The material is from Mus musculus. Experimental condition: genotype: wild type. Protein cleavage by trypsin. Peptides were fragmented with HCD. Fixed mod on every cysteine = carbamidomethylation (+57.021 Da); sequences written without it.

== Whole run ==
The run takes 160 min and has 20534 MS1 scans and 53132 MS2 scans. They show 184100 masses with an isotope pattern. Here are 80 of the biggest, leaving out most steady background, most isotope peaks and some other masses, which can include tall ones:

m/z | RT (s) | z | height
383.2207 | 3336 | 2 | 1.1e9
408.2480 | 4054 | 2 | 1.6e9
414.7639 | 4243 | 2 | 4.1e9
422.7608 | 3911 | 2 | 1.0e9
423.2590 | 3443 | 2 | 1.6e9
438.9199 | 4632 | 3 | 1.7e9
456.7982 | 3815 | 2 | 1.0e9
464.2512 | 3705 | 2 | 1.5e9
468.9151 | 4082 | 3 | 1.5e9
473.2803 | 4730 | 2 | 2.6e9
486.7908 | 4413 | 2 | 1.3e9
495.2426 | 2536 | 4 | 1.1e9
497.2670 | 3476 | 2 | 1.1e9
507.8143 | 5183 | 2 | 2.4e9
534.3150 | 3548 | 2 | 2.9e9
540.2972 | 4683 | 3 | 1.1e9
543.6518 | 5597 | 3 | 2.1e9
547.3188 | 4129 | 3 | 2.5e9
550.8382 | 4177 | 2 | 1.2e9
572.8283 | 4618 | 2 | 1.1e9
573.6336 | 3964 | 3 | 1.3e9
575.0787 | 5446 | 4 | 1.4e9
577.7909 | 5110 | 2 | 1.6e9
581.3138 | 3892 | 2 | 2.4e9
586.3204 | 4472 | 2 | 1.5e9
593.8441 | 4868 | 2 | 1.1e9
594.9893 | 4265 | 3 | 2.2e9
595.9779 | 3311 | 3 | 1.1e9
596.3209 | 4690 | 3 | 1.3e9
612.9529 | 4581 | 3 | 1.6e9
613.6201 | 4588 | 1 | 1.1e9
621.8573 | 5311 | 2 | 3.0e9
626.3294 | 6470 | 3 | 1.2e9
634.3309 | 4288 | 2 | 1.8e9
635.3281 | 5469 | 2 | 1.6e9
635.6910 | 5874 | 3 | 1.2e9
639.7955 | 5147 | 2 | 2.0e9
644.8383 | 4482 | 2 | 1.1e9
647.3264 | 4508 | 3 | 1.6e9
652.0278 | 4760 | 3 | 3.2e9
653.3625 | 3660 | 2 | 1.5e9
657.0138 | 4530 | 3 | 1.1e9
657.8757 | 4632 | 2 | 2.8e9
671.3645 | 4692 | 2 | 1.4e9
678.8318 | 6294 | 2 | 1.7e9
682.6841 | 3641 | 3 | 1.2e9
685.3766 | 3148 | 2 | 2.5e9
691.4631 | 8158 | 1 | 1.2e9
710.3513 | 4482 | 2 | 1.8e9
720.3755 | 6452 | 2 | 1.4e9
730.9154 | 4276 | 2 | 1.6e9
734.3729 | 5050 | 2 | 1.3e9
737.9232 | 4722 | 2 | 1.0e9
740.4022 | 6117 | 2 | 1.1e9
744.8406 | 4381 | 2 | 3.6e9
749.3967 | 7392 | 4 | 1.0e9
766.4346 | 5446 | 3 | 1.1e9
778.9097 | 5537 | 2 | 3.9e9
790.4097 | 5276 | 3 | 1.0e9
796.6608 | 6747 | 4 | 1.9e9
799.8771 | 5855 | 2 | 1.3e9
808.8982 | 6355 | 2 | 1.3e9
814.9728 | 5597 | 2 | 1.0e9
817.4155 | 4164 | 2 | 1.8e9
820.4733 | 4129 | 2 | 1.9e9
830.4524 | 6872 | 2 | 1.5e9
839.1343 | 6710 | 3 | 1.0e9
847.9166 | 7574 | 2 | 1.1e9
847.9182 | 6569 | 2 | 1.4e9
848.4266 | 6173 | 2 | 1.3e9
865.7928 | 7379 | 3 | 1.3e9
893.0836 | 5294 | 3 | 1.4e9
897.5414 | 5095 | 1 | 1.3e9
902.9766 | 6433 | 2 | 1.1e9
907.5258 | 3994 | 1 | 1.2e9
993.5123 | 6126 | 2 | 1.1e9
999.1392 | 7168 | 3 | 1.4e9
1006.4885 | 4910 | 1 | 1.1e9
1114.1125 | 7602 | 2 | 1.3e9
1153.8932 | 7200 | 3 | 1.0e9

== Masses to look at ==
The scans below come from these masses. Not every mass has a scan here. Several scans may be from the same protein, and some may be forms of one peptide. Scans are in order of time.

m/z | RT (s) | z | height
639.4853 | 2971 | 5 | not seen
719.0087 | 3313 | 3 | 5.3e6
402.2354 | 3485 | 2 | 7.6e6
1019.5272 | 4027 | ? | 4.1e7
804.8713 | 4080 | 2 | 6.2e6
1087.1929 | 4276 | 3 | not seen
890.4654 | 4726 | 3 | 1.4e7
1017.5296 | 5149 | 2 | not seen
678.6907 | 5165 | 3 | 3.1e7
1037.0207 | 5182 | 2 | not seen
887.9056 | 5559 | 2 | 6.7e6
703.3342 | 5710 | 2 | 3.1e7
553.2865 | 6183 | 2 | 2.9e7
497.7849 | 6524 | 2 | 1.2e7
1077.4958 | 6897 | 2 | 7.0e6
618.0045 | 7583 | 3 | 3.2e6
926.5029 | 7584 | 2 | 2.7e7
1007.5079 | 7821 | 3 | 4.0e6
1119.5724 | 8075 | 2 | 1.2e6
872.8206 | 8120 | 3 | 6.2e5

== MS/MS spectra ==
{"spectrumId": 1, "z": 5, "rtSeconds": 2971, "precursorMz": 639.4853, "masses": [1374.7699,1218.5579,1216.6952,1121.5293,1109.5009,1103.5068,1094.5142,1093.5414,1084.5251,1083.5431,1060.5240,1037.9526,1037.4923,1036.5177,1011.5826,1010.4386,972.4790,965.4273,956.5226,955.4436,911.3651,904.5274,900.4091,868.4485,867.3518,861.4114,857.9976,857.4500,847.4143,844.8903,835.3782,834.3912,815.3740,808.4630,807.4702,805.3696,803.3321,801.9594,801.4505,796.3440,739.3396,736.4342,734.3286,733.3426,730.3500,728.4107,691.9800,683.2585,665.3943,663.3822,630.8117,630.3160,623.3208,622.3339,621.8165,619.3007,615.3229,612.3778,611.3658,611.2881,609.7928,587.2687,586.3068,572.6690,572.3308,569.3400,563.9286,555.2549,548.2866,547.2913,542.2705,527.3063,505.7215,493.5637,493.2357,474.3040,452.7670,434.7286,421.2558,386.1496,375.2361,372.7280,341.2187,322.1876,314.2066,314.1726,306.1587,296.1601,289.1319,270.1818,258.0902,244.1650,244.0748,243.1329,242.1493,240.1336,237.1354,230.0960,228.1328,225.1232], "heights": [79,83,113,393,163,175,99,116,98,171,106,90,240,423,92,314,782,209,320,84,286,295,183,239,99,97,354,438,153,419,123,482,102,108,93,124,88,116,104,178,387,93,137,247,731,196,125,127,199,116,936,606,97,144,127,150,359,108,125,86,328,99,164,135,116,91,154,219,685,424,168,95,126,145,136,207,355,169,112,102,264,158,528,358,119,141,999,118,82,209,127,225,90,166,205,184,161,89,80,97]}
Peptide: FGPTCADEKNPCQPNPCHGSAPCHVLSR
Confidence in the match: 90%
Fragment annotation:
375.24 → y3+
474.30 → y4+
611.37 → y5+
868.45 → y7+
434.73 → y7++
1083.54 → y10+
542.27 → y10++
739.34 → y13++
493.24 → y13+++
844.89 → y15++
691.98 → y18+++
730.35 → y13-H2O++
900.41 → y16-NH3++
Probably mixed in: RPYPTDLEMR (2+), giving y2+ 306.16, y4+ 548.29, b5+ 615.32, y7+ 861.41, b8+ 972.48, y9+ 1121.53

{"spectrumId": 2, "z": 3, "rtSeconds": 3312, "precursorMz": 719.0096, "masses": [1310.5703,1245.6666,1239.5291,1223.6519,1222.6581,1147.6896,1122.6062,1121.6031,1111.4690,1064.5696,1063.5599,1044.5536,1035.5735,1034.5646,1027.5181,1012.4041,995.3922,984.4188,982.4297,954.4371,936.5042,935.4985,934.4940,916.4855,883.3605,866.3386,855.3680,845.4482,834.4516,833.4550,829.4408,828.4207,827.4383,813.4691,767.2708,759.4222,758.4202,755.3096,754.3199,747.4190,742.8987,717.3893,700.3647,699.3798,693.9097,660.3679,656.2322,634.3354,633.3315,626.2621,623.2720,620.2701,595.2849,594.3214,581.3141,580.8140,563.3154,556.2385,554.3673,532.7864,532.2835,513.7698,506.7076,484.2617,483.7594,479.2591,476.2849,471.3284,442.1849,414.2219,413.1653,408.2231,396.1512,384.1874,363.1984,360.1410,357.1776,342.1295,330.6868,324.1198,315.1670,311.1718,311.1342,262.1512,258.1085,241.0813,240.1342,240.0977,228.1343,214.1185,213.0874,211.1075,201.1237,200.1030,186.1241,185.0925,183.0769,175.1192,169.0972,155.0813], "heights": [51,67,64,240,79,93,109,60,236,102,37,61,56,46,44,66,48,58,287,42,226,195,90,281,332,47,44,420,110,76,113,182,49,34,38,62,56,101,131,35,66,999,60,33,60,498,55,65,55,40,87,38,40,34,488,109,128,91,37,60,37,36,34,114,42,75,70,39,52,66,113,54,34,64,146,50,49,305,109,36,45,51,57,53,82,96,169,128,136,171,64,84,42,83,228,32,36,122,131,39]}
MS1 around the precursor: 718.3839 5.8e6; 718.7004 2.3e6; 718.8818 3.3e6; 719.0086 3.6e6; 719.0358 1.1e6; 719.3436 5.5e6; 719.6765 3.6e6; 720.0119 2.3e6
Peptide: VQEEHMEVEQAQGPSLTSR
Confidence in the match: 99%
Fragment annotation:
175.12 → y1+
262.15 → y2+
363.20 → y3+
476.28 → y4+
563.32 → y5+
660.37 → y6+
330.69 → y6++
717.39 → y7+
845.45 → y8+
916.49 → y9+
1044.55 → y10+
228.13 → b2+
357.18 → b3+
754.32 → b6+
883.36 → b7+
442.18 → b7++
982.43 → b8+
1111.47 → b9+
556.24 → b9++
1239.53 → b10+
620.27 → b10++
1310.57 → b11+
699.38 → y7-H2O+
700.36 → y7-NH3+
827.44 → y8-H2O+
828.42 → y8-NH3+
414.22 → y8-H2O++
1027.52 → y10-NH3+
513.77 → y10-H2O++
211.11 → b2-NH3+
866.34 → b7-NH3+
855.37 → a7+
954.44 → a8+
155.08 → internal GP
185.09 → internal PS
200.10 → internal QA
201.12 → internal SL
240.10 → internal QE-H2O
258.11 → internal QE
396.15 → internal EEH

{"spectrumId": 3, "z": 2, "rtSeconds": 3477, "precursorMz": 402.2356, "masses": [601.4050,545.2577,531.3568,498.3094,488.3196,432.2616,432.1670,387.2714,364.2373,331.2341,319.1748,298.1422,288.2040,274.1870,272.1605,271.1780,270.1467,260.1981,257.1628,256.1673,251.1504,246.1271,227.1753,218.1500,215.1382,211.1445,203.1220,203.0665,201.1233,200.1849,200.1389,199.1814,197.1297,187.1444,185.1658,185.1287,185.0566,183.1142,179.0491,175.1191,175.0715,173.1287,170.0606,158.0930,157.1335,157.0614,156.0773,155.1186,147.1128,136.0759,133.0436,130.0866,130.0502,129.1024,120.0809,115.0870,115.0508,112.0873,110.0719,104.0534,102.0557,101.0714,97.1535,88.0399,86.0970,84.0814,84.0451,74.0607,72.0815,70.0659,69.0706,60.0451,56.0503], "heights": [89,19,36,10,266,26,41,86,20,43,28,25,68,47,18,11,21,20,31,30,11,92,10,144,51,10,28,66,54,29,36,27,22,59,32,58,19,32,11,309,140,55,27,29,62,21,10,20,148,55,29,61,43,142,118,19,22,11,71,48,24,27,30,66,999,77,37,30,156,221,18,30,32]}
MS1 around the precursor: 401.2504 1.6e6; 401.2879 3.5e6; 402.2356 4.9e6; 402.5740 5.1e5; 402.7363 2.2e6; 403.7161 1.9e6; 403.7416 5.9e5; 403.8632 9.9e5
Peptide: DSLTLVR
Confidence in the match: 95%
Fragment annotation:
175.12 → y1+
274.19 → y2+
387.27 → y3+
488.32 → y4+
601.41 → y5+
203.07 → b2+
158.09 → y1-NH3+
257.16 → y2-NH3+
185.06 → b2-H2O+
298.14 → b3-H2O+
88.04 → a1+
175.07 → a2+
173.13 → internal SL-CO
183.11 → internal SL-H2O
187.14 → internal LT-CO
197.13 → internal LT-H2O
201.12 → internal SL
215.14 → internal LT
60.05 → immonium S
72.08 → immonium V
74.06 → immonium T
86.10 → immonium L/I
112.09 → immonium R-NH3

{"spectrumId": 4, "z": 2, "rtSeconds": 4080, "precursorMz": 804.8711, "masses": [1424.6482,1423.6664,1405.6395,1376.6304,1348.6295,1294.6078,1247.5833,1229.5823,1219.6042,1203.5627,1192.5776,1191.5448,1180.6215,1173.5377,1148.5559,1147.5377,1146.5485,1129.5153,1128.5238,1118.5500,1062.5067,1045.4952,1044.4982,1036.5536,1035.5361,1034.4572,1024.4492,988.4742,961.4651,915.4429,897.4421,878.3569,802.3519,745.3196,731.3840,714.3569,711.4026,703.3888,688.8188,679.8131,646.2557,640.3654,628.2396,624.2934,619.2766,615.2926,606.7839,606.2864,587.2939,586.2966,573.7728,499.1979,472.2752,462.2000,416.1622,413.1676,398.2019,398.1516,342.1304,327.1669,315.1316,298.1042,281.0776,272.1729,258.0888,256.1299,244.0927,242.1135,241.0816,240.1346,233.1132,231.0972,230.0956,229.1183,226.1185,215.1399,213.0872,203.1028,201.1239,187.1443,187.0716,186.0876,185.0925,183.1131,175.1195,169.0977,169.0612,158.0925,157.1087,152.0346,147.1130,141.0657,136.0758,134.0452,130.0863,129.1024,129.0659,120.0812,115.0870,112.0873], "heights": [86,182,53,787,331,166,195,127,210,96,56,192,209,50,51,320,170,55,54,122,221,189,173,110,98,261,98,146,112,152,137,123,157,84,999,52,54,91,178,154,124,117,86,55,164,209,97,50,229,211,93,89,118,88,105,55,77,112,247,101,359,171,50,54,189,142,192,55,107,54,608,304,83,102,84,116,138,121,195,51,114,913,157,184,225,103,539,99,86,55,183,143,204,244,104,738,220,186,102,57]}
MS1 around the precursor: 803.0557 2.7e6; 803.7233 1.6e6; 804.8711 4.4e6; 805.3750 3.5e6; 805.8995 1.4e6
Peptide: GQEFLRPCGTTEVD
Confidence in the match: 99%
Fragment annotation:
134.05 → y1+
233.11 → y2+
878.36 → y8+
1034.46 → y9+
1147.54 → y10+
1294.61 → y11+
1423.67 → y12+
186.09 → b2+
315.13 → b3+
462.20 → b4+
731.38 → b6+
988.47 → b8+
1045.50 → b9+
1146.55 → b10+
573.77 → b10++
1247.58 → b11+
624.29 → b11++
1376.63 → b12+
688.82 → b12++
1405.64 → y12-H2O+
169.06 → b2-NH3+
298.10 → b3-NH3+
714.36 → b6-NH3+
1128.52 → b10-H2O+
1129.52 → b10-NH3+
1229.58 → b11-H2O+
615.29 → b11-H2O++
679.81 → b12-H2O++
158.09 → a2+
703.39 → a6+
1118.55 → a10+
1348.63 → a12+
185.09 → internal TT-H2O
201.12 → internal EV-CO
203.10 → internal TT
213.09 → internal TE-H2O
229.12 → internal EV
230.10 → internal PC-CO
231.10 → internal TE
258.09 → internal PC
416.16 → internal PCGT
646.26 → internal PCGTTE
112.09 → immonium R-NH3
120.08 → immonium F

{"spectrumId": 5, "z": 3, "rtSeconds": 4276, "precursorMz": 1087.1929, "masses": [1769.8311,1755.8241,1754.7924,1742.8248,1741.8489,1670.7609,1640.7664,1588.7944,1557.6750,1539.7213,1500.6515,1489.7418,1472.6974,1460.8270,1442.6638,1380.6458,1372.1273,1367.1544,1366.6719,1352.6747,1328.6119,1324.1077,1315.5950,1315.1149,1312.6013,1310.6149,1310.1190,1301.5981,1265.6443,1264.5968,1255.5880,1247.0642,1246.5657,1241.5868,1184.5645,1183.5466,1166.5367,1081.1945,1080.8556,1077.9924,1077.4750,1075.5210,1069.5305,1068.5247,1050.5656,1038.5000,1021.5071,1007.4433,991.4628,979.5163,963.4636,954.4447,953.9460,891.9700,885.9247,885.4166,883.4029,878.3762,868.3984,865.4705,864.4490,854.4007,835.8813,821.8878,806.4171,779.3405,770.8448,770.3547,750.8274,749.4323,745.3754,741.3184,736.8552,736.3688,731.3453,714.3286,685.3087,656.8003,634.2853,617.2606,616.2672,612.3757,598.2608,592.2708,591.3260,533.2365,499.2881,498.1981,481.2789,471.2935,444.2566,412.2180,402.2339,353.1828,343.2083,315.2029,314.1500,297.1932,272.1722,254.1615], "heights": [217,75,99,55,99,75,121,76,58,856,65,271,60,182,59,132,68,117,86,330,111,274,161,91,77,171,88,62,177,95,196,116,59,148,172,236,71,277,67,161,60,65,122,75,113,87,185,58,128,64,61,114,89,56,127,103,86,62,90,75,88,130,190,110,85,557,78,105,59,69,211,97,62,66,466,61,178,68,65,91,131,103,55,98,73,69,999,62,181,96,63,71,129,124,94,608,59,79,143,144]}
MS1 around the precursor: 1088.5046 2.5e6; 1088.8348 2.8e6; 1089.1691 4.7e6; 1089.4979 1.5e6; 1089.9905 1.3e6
Peptide: RPFTNDHSLDEGMGLVHSNTATEHIPSPAK at M+1
Confidence in the match: 99%
Fragment annotation:
315.20 → y3+
402.23 → y4+
499.29 → y5+
612.38 → y6+
749.43 → y7+
979.52 → y9+
1050.57 → y10+
1265.64 → y12+
1352.67 → y13+
1489.74 → y14+
745.38 → y14++
1588.79 → y15+
1038.50 → y20++
1264.60 → y24++
254.16 → b2+
731.35 → b6+
868.40 → b7+
1068.52 → b9+
1183.55 → b10+
592.27 → b10++
1312.60 → b11+
656.80 → b11++
685.31 → b12++
1500.65 → b13+
750.83 → b13++
1557.68 → b14+
779.34 → b14++
1670.76 → b15+
835.88 → b15++
1769.83 → b16+
885.42 → b16++
953.95 → b17++
1255.59 → b23++
1324.11 → b24++
1380.65 → b25++
1472.70 → b27++
297.19 → y3-H2O+
481.28 → y5-H2O+
736.37 → y14-H2O++
736.86 → y14-NH3++
714.33 → b6-NH3+
1166.54 → b10-NH3+
1246.57 → b23-H2O++
1247.06 → b23-NH3++
1315.11 → b24-H2O++
1315.60 → b24-NH3++
1372.13 → b25-NH3++
1080.86 → precursor-H2O+++
1081.19 → precursor-NH3+++
353.18 → internal PSPA
885.92 → b16++ M+1
954.44 → b17++ M+1
1069.53 → b9+ M+1

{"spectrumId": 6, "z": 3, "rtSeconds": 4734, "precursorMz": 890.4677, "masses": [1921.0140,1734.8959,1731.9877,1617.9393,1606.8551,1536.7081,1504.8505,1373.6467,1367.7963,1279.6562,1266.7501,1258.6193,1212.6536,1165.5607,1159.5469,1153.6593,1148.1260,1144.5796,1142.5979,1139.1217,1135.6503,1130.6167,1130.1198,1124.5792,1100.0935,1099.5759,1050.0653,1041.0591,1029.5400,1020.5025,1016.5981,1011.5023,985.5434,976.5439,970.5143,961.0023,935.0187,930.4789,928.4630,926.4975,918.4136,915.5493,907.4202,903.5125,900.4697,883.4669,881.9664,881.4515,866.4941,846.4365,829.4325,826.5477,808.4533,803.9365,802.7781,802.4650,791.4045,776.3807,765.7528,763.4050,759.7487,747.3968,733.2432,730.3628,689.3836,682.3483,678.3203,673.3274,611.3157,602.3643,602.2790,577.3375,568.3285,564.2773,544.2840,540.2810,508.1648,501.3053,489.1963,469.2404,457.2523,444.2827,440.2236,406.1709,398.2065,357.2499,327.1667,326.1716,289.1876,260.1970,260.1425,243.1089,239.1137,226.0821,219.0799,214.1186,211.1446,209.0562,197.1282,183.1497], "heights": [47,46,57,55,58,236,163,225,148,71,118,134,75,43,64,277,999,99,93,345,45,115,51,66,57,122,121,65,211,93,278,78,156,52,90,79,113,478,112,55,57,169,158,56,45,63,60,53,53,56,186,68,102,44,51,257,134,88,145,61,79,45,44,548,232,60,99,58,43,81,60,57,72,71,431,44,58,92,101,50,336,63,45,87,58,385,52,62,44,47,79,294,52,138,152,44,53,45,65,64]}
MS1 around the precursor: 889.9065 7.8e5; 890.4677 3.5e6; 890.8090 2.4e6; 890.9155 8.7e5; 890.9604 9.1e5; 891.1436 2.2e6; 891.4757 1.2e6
Peptide: DMKPVETHNLHTLHTILSTGSPLK
Confidence in the match: 90%
Fragment annotation:
260.20 → y2+
357.25 → y3+
444.28 → y4+
501.31 → y5+
689.38 → y7+
802.47 → y8+
915.55 → y9+
1016.60 → y10+
1153.66 → y11+
577.34 → y11++
1266.75 → y12+
1367.80 → y13+
1504.85 → y14+
1617.94 → y15+
1731.99 → y16+
866.49 → y16++
935.02 → y17++
985.54 → y18++
1050.07 → y19++
1148.13 → y21++
765.75 → y21+++
808.45 → y22+++
1165.56 → b10+
1135.65 → y11-H2O+
568.33 → y11-H2O++
926.50 → y17-NH3++
976.54 → y18-H2O++
1041.06 → y19-H2O++
1139.12 → y21-H2O++
219.08 → a2+
326.17 → internal PVE
564.28 → internal PVETH
678.32 → internal PVETHN

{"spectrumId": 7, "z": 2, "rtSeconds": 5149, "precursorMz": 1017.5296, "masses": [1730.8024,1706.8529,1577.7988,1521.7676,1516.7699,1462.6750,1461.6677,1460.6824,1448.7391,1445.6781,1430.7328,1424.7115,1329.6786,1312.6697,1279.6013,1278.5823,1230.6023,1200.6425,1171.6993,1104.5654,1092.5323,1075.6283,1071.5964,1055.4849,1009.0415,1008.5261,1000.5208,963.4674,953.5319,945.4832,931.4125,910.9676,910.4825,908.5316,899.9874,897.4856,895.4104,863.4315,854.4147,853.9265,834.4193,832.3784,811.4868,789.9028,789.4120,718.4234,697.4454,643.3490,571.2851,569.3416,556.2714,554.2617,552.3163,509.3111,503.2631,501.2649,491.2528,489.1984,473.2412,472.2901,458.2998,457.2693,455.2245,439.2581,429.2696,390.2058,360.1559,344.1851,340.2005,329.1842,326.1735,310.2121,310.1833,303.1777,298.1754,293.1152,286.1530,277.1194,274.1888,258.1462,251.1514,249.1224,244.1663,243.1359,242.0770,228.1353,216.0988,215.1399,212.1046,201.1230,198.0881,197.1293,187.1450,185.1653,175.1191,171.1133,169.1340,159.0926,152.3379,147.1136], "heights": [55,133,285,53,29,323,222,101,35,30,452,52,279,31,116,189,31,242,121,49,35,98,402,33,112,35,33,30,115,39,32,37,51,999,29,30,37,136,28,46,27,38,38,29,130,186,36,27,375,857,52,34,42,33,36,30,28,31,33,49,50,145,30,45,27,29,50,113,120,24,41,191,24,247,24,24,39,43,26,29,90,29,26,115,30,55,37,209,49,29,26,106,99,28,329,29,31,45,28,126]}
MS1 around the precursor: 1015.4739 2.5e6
Peptide: LTIEFTEEYPNKPPTVR
Confidence in the match: 99%
Fragment annotation:
175.12 → y1+
274.19 → y2+
472.29 → y4+
569.34 → y5+
697.45 → y6+
811.49 → y7+
908.53 → y8+
1071.60 → y9+
1200.64 → y10+
1329.68 → y11+
1430.73 → y12+
1577.80 → y13+
789.41 → y13++
1706.85 → y14+
853.93 → y14++
910.48 → y15++
215.14 → b2+
457.27 → b4+
834.42 → b7+
963.47 → b8+
552.32 → y5-NH3+
1312.67 → y11-NH3+
197.13 → b2-H2O+
310.21 → b3-H2O+
439.26 → b4-H2O+
187.15 → a2+
429.27 → a4+
1008.53 → precursor-H2O++
201.12 → internal TV
212.10 → internal PN
243.14 → internal IE
249.12 → internal FT
277.12 → internal EF
293.12 → internal EY
298.18 → internal PTV
326.17 → internal TIE-H2O
340.20 → internal PNK
344.19 → internal TIE
390.21 → internal IEF
491.25 → internal TIEF
503.26 → internal YPNK

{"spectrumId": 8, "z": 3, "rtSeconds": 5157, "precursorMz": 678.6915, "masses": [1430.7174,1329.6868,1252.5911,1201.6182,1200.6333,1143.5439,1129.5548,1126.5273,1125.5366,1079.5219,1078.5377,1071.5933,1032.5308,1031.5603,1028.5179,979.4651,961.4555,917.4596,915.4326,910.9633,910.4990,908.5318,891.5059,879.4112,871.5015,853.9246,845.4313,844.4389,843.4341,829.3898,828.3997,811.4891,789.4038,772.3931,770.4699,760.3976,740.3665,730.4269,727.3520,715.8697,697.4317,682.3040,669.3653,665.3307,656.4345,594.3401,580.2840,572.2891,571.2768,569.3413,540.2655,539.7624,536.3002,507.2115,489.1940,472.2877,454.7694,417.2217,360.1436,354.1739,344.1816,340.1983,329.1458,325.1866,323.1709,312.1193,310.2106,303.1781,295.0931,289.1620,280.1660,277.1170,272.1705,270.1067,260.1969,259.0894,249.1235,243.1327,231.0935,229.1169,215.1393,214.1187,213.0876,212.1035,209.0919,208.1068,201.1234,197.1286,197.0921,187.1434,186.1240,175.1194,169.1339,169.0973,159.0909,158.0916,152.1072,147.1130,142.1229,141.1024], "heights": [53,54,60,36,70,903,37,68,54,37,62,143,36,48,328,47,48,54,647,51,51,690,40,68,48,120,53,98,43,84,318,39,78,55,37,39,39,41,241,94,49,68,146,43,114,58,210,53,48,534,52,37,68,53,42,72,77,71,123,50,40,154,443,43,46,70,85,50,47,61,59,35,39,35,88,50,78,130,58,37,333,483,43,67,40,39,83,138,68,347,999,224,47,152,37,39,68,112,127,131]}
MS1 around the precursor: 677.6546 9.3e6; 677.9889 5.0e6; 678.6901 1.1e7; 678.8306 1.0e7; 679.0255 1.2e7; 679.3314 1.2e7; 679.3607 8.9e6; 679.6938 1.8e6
Same neutral mass as scan 7, in a different charge state and at about the same time. The peaks in common include scan 7's y7+, y8+, y9+, y10+, y11+, y12+, y13++ and y14++.
Peptide: LTIEFTEEYPNKPPTVR
Confidence in the match: 99%
Fragment annotation:
175.12 → y1+
472.29 → y4+
569.34 → y5+
697.43 → y6+
811.49 → y7+
908.53 → y8+
454.77 → y8++
1071.59 → y9+
536.30 → y9++
1200.63 → y10+
1329.69 → y11+
1430.72 → y12+
715.87 → y12++
789.40 → y13++
853.92 → y14++
215.14 → b2+
1126.53 → b9+
158.09 → y1-NH3+
891.51 → y8-NH3+
197.13 → b2-H2O+
310.21 → b3-H2O+
187.14 → a2+
340.20 → internal PNK
344.18 → internal TIE
507.21 → internal EFTE
Probably mixed in: NVDLSTFYQNR (2+), giving b2+ 214.12, y2+ 289.16, b3+ 329.15, y3+ 417.22, y4+ 580.28, y5+ 727.35, y6+ 828.40, y7+ 915.43, y8+ 1028.52, y9+ 1143.54

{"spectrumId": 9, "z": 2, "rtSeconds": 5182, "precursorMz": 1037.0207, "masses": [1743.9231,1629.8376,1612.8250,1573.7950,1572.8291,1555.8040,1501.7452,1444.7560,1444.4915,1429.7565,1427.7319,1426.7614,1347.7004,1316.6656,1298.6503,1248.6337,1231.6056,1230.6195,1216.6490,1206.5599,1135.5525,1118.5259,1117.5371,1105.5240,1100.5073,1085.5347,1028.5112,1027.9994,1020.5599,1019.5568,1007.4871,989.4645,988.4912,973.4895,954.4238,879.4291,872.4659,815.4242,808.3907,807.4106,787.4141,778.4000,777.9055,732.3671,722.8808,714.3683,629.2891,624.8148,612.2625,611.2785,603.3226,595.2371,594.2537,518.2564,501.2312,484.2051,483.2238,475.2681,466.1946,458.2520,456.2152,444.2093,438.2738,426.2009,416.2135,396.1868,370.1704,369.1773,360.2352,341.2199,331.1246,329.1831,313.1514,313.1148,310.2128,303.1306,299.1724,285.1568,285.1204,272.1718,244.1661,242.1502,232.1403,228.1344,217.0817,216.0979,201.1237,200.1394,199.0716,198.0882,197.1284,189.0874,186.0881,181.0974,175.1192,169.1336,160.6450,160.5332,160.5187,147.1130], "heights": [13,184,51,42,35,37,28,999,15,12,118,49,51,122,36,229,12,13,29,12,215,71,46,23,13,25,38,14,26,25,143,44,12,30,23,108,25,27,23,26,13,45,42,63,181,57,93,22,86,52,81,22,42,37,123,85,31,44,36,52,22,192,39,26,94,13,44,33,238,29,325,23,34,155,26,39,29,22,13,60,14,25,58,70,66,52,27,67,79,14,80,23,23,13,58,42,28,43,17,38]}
Peptide: DTNLGQPVIQQFEQDGRK
Confidence in the match: 99%
Fragment annotation:
147.11 → y1+
360.24 → y3+
475.27 → y4+
603.32 → y5+
732.37 → y6+
879.43 → y7+
1007.49 → y8+
1135.55 → y9+
1248.63 → y10+
624.81 → y10++
1347.70 → y11+
1444.76 → y12+
722.88 → y12++
1572.83 → y13+
1629.84 → y14+
815.42 → y14++
217.08 → b2+
331.12 → b3+
444.21 → b4+
501.23 → b5+
629.29 → b6+
1117.54 → y9-H2O+
1118.53 → y9-NH3+
1230.62 → y10-H2O+
1231.61 → y10-NH3+
1427.73 → y12-NH3+
714.37 → y12-NH3++
1555.80 → y13-NH3+
777.91 → y13-H2O++
778.40 → y13-NH3++
1612.83 → y14-NH3+
199.07 → b2-H2O+
313.11 → b3-H2O+
426.20 → b4-H2O+
483.22 → b5-H2O+
484.21 → b5-NH3+
611.28 → b6-H2O+
612.26 → b6-NH3+
808.39 → b8-NH3+
189.09 → a2+
303.13 → a3+
416.21 → a4+
1028.51 → precursor-NH3++
169.13 → internal PV-CO
186.09 → internal GQ
197.13 → internal PV
198.09 → internal TN-H2O
200.14 → internal NL-CO
216.10 → internal TN
228.13 → internal NL
242.15 → internal IQ
285.16 → internal NLG
299.17 → internal LGQ
310.21 → internal PVI
329.18 → internal TNL
341.22 → internal VIQ
438.27 → internal QPVI

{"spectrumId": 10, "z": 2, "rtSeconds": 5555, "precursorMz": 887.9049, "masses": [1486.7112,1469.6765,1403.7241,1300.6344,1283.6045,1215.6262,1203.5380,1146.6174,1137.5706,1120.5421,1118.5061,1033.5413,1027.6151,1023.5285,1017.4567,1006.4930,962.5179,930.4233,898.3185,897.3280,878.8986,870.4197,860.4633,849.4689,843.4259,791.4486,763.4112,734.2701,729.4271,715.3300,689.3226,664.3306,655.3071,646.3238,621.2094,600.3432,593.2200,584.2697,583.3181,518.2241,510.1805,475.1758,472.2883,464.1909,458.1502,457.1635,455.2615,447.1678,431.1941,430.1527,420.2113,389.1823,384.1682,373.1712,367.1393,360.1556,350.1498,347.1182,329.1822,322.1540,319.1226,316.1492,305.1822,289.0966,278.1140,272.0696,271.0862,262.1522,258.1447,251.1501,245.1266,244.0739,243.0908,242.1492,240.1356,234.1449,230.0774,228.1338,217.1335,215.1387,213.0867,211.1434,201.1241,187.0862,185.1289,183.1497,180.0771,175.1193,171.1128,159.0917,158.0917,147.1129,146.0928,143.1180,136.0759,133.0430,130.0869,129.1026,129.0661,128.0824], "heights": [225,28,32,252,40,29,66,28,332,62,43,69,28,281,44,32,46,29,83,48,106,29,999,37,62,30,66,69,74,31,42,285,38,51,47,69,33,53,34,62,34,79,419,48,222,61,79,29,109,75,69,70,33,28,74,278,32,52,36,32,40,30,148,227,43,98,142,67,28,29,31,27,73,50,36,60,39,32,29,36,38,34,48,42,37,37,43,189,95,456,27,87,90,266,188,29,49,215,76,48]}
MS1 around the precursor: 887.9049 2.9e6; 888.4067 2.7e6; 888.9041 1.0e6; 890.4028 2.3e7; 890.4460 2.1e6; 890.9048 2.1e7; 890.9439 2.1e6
Peptide: QCWYNYPYQPLSR
Confidence in the match: 99%
Fragment annotation:
175.12 → y1+
262.15 → y2+
472.29 → y4+
600.34 → y5+
763.41 → y6+
860.46 → y7+
1023.53 → y8+
1137.57 → y9+
1300.63 → y10+
1486.71 → y11+
289.10 → b2+
475.18 → b3+
158.09 → y1-NH3+
245.13 → y2-NH3+
455.26 → y4-NH3+
583.32 → y5-NH3+
1006.49 → y8-NH3+
1120.54 → y9-NH3+
1283.60 → y10-NH3+
1469.68 → y11-NH3+
271.09 → b2-H2O+
272.07 → b2-NH3+
457.16 → b3-H2O+
458.15 → b3-NH3+
621.21 → b4-NH3+
734.27 → b5-H2O+
897.33 → b6-H2O+
898.32 → b6-NH3+
878.90 → precursor-H2O++
183.15 → internal PL-CO
201.12 → internal LS
211.14 → internal PL
278.11 → internal YN
319.12 → internal CW-CO
322.15 → internal WY-CO
347.12 → internal CW
350.15 → internal WY
389.18 → internal PYQ
464.19 → internal WYN
510.18 → internal CWY
133.04 → immonium C(cam)
136.08 → immonium Y
159.09 → immonium W

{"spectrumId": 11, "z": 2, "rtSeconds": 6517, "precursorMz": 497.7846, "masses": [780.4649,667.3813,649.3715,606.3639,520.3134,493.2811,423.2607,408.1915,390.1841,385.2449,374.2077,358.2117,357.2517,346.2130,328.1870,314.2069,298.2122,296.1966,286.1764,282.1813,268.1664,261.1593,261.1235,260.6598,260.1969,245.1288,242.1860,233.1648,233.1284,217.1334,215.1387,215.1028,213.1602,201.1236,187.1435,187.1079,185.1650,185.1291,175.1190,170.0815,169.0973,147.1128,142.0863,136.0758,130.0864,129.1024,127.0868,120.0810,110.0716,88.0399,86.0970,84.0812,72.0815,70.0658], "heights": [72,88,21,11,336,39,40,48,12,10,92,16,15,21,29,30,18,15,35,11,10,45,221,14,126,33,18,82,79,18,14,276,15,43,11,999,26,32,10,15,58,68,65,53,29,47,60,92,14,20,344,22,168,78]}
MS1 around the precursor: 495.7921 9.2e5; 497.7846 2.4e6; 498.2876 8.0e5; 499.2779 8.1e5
Peptide: DVLFPYIK
Confidence in the match: 99%
Fragment annotation:
147.11 → y1+
260.20 → y2+
423.26 → y3+
520.31 → y4+
260.66 → y4++
667.38 → y5+
780.46 → y6+
215.10 → b2+
328.19 → b3+
129.10 → y1-H2O+
130.09 → y1-NH3+
242.19 → y2-H2O+
88.04 → a1+
187.11 → a2+
185.17 → internal VL-CO
213.16 → internal VL
217.13 → internal FP-CO
233.13 → internal PY-CO
233.16 → internal LF-CO
245.13 → internal FP
261.12 → internal PY
261.16 → internal LF
358.21 → internal LFP
374.21 → internal PYI
408.19 → internal FPY
70.07 → immonium P
72.08 → immonium V
84.08 → immonium K-NH3
86.10 → immonium L/I
120.08 → immonium F
136.08 → immonium Y

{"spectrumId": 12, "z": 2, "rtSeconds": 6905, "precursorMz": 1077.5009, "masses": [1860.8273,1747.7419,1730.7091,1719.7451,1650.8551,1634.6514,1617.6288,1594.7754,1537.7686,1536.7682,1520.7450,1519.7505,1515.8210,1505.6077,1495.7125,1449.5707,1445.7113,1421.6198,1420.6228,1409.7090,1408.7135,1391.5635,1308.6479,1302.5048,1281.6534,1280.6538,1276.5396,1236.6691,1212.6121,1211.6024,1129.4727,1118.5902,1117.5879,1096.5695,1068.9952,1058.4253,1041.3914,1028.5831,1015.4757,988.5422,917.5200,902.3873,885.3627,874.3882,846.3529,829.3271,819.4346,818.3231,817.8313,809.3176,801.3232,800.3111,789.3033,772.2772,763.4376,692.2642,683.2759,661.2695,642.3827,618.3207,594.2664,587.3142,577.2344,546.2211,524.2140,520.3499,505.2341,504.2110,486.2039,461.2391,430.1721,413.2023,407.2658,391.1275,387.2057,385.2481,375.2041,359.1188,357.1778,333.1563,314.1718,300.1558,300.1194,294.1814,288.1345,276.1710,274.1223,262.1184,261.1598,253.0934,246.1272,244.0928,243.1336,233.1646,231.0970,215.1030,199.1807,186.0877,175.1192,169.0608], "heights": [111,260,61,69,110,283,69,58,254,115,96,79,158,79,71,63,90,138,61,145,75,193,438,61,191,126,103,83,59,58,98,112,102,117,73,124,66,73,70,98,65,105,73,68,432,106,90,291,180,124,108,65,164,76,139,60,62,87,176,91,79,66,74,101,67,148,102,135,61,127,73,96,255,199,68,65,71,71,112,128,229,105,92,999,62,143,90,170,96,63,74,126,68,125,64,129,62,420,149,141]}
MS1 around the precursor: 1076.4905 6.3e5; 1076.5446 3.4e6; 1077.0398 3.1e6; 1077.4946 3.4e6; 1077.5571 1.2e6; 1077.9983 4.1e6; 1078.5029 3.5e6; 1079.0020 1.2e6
Peptide: GQFNFDHPDAFDNELIFK
Confidence in the match: 99%
Fragment annotation:
294.18 → y2+
407.27 → y3+
520.35 → y4+
763.44 → y6+
1096.57 → y9+
1211.60 → y10+
1308.65 → y11+
1445.71 → y12+
186.09 → b2+
333.16 → b3+
594.27 → b5+
846.35 → b7+
1058.43 → b9+
1129.47 → b10+
1276.54 → b11+
1391.56 → b12+
1505.61 → b13+
1634.65 → b14+
817.83 → b14++
1747.74 → b15+
1860.83 → b16+
276.17 → y2-H2O+
169.06 → b2-NH3+
430.17 → b4-NH3+
692.26 → b6-NH3+
829.33 → b7-NH3+
1617.63 → b14-NH3+
809.32 → b14-NH3++
1730.71 → b15-NH3+
1719.75 → a15+
1069.00 → precursor-NH3++
233.16 → internal IF-CO
243.13 → internal EL
244.09 → internal NE
253.09 → internal DH
261.16 → internal IF
262.12 → internal FN
357.18 → internal NEL
359.12 → internal DNE
524.21 → internal FNFD
546.22 → internal PDAFD
1212.61 → y10+ M+1

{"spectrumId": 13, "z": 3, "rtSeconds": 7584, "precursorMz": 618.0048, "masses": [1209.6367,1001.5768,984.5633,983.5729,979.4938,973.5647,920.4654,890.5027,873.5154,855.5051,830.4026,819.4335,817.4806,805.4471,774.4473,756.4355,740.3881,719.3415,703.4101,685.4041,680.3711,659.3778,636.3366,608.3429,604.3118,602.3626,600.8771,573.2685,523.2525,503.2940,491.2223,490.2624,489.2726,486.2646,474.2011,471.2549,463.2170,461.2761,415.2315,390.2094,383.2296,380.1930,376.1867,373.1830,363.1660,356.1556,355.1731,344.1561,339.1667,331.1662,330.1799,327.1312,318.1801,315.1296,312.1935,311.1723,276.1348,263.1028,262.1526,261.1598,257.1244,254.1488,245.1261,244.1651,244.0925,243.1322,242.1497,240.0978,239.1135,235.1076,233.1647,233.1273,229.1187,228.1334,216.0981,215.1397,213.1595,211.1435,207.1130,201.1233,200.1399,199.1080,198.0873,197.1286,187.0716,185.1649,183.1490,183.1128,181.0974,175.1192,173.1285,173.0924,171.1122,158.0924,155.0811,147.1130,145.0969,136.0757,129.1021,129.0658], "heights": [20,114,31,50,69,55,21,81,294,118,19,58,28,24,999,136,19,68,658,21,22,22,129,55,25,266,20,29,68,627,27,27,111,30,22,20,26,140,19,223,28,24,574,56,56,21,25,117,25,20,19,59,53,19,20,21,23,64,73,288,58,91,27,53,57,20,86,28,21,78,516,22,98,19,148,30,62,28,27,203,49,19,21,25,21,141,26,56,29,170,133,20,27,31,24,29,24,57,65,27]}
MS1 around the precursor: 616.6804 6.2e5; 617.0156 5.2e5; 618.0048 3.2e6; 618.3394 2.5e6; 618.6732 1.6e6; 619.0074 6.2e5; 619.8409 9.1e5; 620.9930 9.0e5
Peptide: LFDIFSQQVATVIQSR
Confidence in the match: 99%
Fragment annotation:
175.12 → y1+
262.15 → y2+
390.21 → y3+
503.29 → y4+
602.36 → y5+
703.41 → y6+
774.45 → y7+
873.52 → y8+
1001.58 → y9+
261.16 → b2+
376.19 → b3+
489.27 → b4+
636.34 → b5+
979.49 → b8+
158.09 → y1-NH3+
245.13 → y2-NH3+
373.18 → y3-NH3+
486.26 → y4-NH3+
685.40 → y6-H2O+
756.44 → y7-H2O+
855.51 → y8-H2O+
983.57 → y9-H2O+
233.16 → a2+
461.28 → a4+
608.34 → a5+
145.10 → internal AT-CO
155.08 → internal AT-H2O
171.11 → internal VA
173.09 → internal AT
173.13 → internal TV-CO
183.11 → internal TV-H2O
185.16 → internal VI-CO
198.09 → internal SQ-H2O
200.14 → internal QV-CO
201.12 → internal TV
207.11 → internal FS-CO
213.16 → internal VI
216.10 → internal SQ
228.13 → internal QV
229.12 → internal DI
235.11 → internal FS
242.15 → internal IQ
257.12 → internal QQ
263.10 → internal FD
344.16 → internal SQQ
363.17 → internal FSQ
463.22 → internal DIFS
491.22 → internal FSQQ
523.25 → internal FDIF

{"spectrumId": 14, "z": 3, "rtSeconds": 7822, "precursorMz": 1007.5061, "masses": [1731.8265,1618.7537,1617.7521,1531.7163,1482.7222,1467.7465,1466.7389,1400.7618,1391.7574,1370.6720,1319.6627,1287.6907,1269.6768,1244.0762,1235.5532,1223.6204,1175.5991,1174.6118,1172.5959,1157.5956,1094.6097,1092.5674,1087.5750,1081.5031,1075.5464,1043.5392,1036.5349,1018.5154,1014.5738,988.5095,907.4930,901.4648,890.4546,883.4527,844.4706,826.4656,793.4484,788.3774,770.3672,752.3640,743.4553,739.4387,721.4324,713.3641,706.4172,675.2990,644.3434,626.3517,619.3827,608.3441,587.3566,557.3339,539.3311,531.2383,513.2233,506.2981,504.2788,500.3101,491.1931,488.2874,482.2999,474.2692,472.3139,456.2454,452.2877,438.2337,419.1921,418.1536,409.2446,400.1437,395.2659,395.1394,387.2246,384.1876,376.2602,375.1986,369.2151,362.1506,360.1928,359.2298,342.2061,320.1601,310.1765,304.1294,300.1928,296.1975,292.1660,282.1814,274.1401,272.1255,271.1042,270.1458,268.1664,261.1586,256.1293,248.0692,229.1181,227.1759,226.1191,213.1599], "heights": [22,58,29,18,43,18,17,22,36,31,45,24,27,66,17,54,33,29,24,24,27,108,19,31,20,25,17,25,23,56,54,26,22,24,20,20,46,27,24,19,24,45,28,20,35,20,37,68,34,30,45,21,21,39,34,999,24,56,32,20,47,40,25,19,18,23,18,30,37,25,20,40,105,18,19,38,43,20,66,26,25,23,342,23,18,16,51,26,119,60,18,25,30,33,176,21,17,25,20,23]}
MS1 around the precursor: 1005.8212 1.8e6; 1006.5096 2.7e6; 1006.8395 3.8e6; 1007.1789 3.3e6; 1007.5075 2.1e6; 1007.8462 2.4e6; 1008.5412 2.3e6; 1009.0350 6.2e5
Peptide: SSVLLGSISGGTDIISCFMGQNSSIPVYK at M+3
Confidence in the match: 99%
Fragment annotation:
310.18 → y2+
409.24 → y3+
506.30 → y4+
619.38 → y5+
706.42 → y6+
793.45 → y7+
907.49 → y8+
1092.57 → y10+
1223.62 → y11+
1370.67 → y12+
1617.75 → y14+
274.14 → b3+
387.22 → b4+
500.31 → b5+
557.33 → b6+
844.47 → b9+
1174.61 → b13+
1287.69 → b14+
1400.76 → b15+
292.17 → y2-H2O+
488.29 → y4-H2O+
890.45 → y8-NH3+
1018.52 → y9-NH3+
1075.55 → y10-NH3+
256.13 → b3-H2O+
369.22 → b4-H2O+
482.30 → b5-H2O+
626.35 → b7-H2O+
739.44 → b8-H2O+
826.47 → b9-H2O+
1269.68 → b14-H2O+
359.23 → a4+
472.31 → a5+
213.16 → internal VL
227.18 → internal LL
229.12 → internal DI
248.07 → internal SC
282.18 → internal SVL-H2O
300.19 → internal SVL
342.21 → internal DII
360.19 → internal PVY
395.14 → internal SCF
1618.75 → y14+ M+1

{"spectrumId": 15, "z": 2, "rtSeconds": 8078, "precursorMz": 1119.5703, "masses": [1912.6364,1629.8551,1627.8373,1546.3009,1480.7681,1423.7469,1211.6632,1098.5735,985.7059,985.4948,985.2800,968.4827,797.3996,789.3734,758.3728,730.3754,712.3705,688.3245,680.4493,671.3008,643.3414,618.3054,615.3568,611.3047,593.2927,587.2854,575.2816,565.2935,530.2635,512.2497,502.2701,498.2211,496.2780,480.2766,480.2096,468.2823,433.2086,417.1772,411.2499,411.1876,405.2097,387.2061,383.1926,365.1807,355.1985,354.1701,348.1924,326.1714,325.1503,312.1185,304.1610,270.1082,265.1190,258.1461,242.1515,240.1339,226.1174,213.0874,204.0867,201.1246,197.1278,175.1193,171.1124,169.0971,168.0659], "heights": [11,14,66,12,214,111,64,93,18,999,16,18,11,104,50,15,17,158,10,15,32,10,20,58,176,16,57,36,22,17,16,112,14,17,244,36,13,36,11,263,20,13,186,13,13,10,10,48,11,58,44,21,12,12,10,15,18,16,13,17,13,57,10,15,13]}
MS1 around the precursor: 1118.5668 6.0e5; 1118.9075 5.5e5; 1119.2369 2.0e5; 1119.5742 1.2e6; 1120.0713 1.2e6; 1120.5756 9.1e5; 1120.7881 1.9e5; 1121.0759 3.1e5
Peptide: (pyro)-QEAVSLFGPDLIPVTPASEER
Confidence in the match: 99%
Fragment annotation:
175.12 → y1+
304.16 → y2+
433.21 → y3+
688.32 → y6+
789.37 → y7+
985.49 → y9+
1098.57 → y10+
1211.66 → y11+
1423.75 → y13+
712.37 → y13++
1480.77 → y14+
1627.84 → y15+
312.12 → b3+
411.19 → b4+
498.22 → b5+
611.30 → b6+
758.37 → b7+
671.30 → y6-NH3+
480.21 → b5-H2O+
593.29 → b6-H2O+
1629.86 → b16-H2O+
213.09 → a2+
383.19 → a4+
730.38 → a7+
169.10 → internal PA
171.11 → internal AV
197.13 → internal PV
201.12 → internal SL
240.13 → internal AVS-H2O
258.15 → internal AVS
270.11 → internal GPD
326.17 → internal PDL
348.19 → internal SLF
417.18 → internal FGPD

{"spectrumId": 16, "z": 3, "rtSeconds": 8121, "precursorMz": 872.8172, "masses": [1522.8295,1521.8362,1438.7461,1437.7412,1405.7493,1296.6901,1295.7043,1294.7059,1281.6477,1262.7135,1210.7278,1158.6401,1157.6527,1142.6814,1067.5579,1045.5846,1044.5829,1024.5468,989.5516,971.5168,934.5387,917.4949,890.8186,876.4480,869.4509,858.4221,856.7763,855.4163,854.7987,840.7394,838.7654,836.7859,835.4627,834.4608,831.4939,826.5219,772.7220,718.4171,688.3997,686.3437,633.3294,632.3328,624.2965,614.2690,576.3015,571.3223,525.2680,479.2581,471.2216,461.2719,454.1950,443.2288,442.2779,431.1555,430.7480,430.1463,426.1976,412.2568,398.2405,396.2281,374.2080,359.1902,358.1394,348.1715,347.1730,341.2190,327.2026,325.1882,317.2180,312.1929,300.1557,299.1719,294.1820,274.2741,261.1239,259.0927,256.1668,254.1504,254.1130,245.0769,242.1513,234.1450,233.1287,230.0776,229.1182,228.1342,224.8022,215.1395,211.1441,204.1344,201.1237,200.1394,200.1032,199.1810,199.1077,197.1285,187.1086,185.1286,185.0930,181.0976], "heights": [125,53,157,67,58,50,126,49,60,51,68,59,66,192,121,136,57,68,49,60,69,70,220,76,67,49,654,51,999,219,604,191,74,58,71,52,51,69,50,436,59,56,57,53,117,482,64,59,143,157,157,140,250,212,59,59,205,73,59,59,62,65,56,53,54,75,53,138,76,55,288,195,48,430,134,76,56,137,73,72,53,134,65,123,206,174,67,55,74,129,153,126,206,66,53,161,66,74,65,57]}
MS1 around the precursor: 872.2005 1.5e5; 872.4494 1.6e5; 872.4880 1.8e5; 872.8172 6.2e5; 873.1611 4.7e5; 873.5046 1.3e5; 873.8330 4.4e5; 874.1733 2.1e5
Peptide: GADNLVAINLIVQHIQDILN(deam)GGLSK
Confidence in the match: 80%
Alternatives: GADNLVAIN(deam)LIVQHIQDILNGGLSK, 5%
These differ only in where the modification sits.
Fragment annotation, assuming the first:
234.15 → y2+
461.27 → y5+
576.30 → y6+
917.49 → y9+
1158.64 → y11+
1295.70 → y12+
1522.83 → y14+
358.14 → b4+
471.22 → b5+
1405.75 → y13-H2O+
454.20 → b5-NH3+
624.30 → b7-NH3+
443.23 → a5+

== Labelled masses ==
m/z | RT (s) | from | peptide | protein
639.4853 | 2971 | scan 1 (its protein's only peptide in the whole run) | FGPTCADEKNPCQPNPCHGSAPCHVLSR | Agrn (rests on one peptide)
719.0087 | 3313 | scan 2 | VQEEHMEVEQAQGPSLTSR | Hspbap1
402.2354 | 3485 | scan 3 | DSLTLVR | F3
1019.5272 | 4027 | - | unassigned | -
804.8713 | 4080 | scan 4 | GQEFLRPCGTTEVD | P4ha2
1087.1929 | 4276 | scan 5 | RPFTNDHSLDEGMGLVHSNTATEHIPSPAK at M+1 | Hmgcs1
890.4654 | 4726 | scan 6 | DMKPVETHNLHTLHTILSTGSPLK | Aacs
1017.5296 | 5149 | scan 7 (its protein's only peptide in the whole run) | LTIEFTEEYPNKPPTVR | Ube2a (rests on one peptide)
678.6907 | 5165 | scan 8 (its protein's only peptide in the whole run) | LTIEFTEEYPNKPPTVR | Ube2a (rests on one peptide)
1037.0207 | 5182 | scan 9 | DTNLGQPVIQQFEQDGRK | F3
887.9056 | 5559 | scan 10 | QCWYNYPYQPLSR | Cers5
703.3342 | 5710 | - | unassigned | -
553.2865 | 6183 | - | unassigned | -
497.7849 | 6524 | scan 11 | DVLFPYIK | Enoph1
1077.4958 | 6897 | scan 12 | GQFNFDHPDAFDNELIFK | Uck2
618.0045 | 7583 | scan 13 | LFDIFSQQVATVIQSR | Vps35
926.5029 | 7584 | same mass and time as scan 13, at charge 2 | LFDIFSQQVATVIQSR | Vps35
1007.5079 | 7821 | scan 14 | SSVLLGSISGGTDIISCFMGQNSSIPVYK at M+3 | Aacs
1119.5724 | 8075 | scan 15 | (pyro)-QEAVSLFGPDLIPVTPASEER | Hspbap1
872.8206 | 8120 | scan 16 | GADNLVAINLIVQHIQDILN(deam)GGLSK (site uncertain) | Uck2

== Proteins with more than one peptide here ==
- Scans 2 and 15: 2 peptides of HSPB1-associated protein 1 (Hspbap1, Q8BK58). These scans cover residues 356-374 and 378-398 of its 483 residues.
- Scans 3 and 9: 2 peptides of Tissue factor (F3, P20352). These scans cover residues 137-154 and 161-167 of its 294 residues.
- Scans 6 and 14: 2 peptides of Acetoacetyl-CoA synthetase (Aacs, Q9D2R0). These scans cover residues 392-415 and 428-456 of its 672 residues.
- Scans 12 and 16: 2 peptides of Uridine-cytidine kinase 2 (Uck2, Q99PM9). These scans cover residues 79-96 and 211-235 of its 261 residues.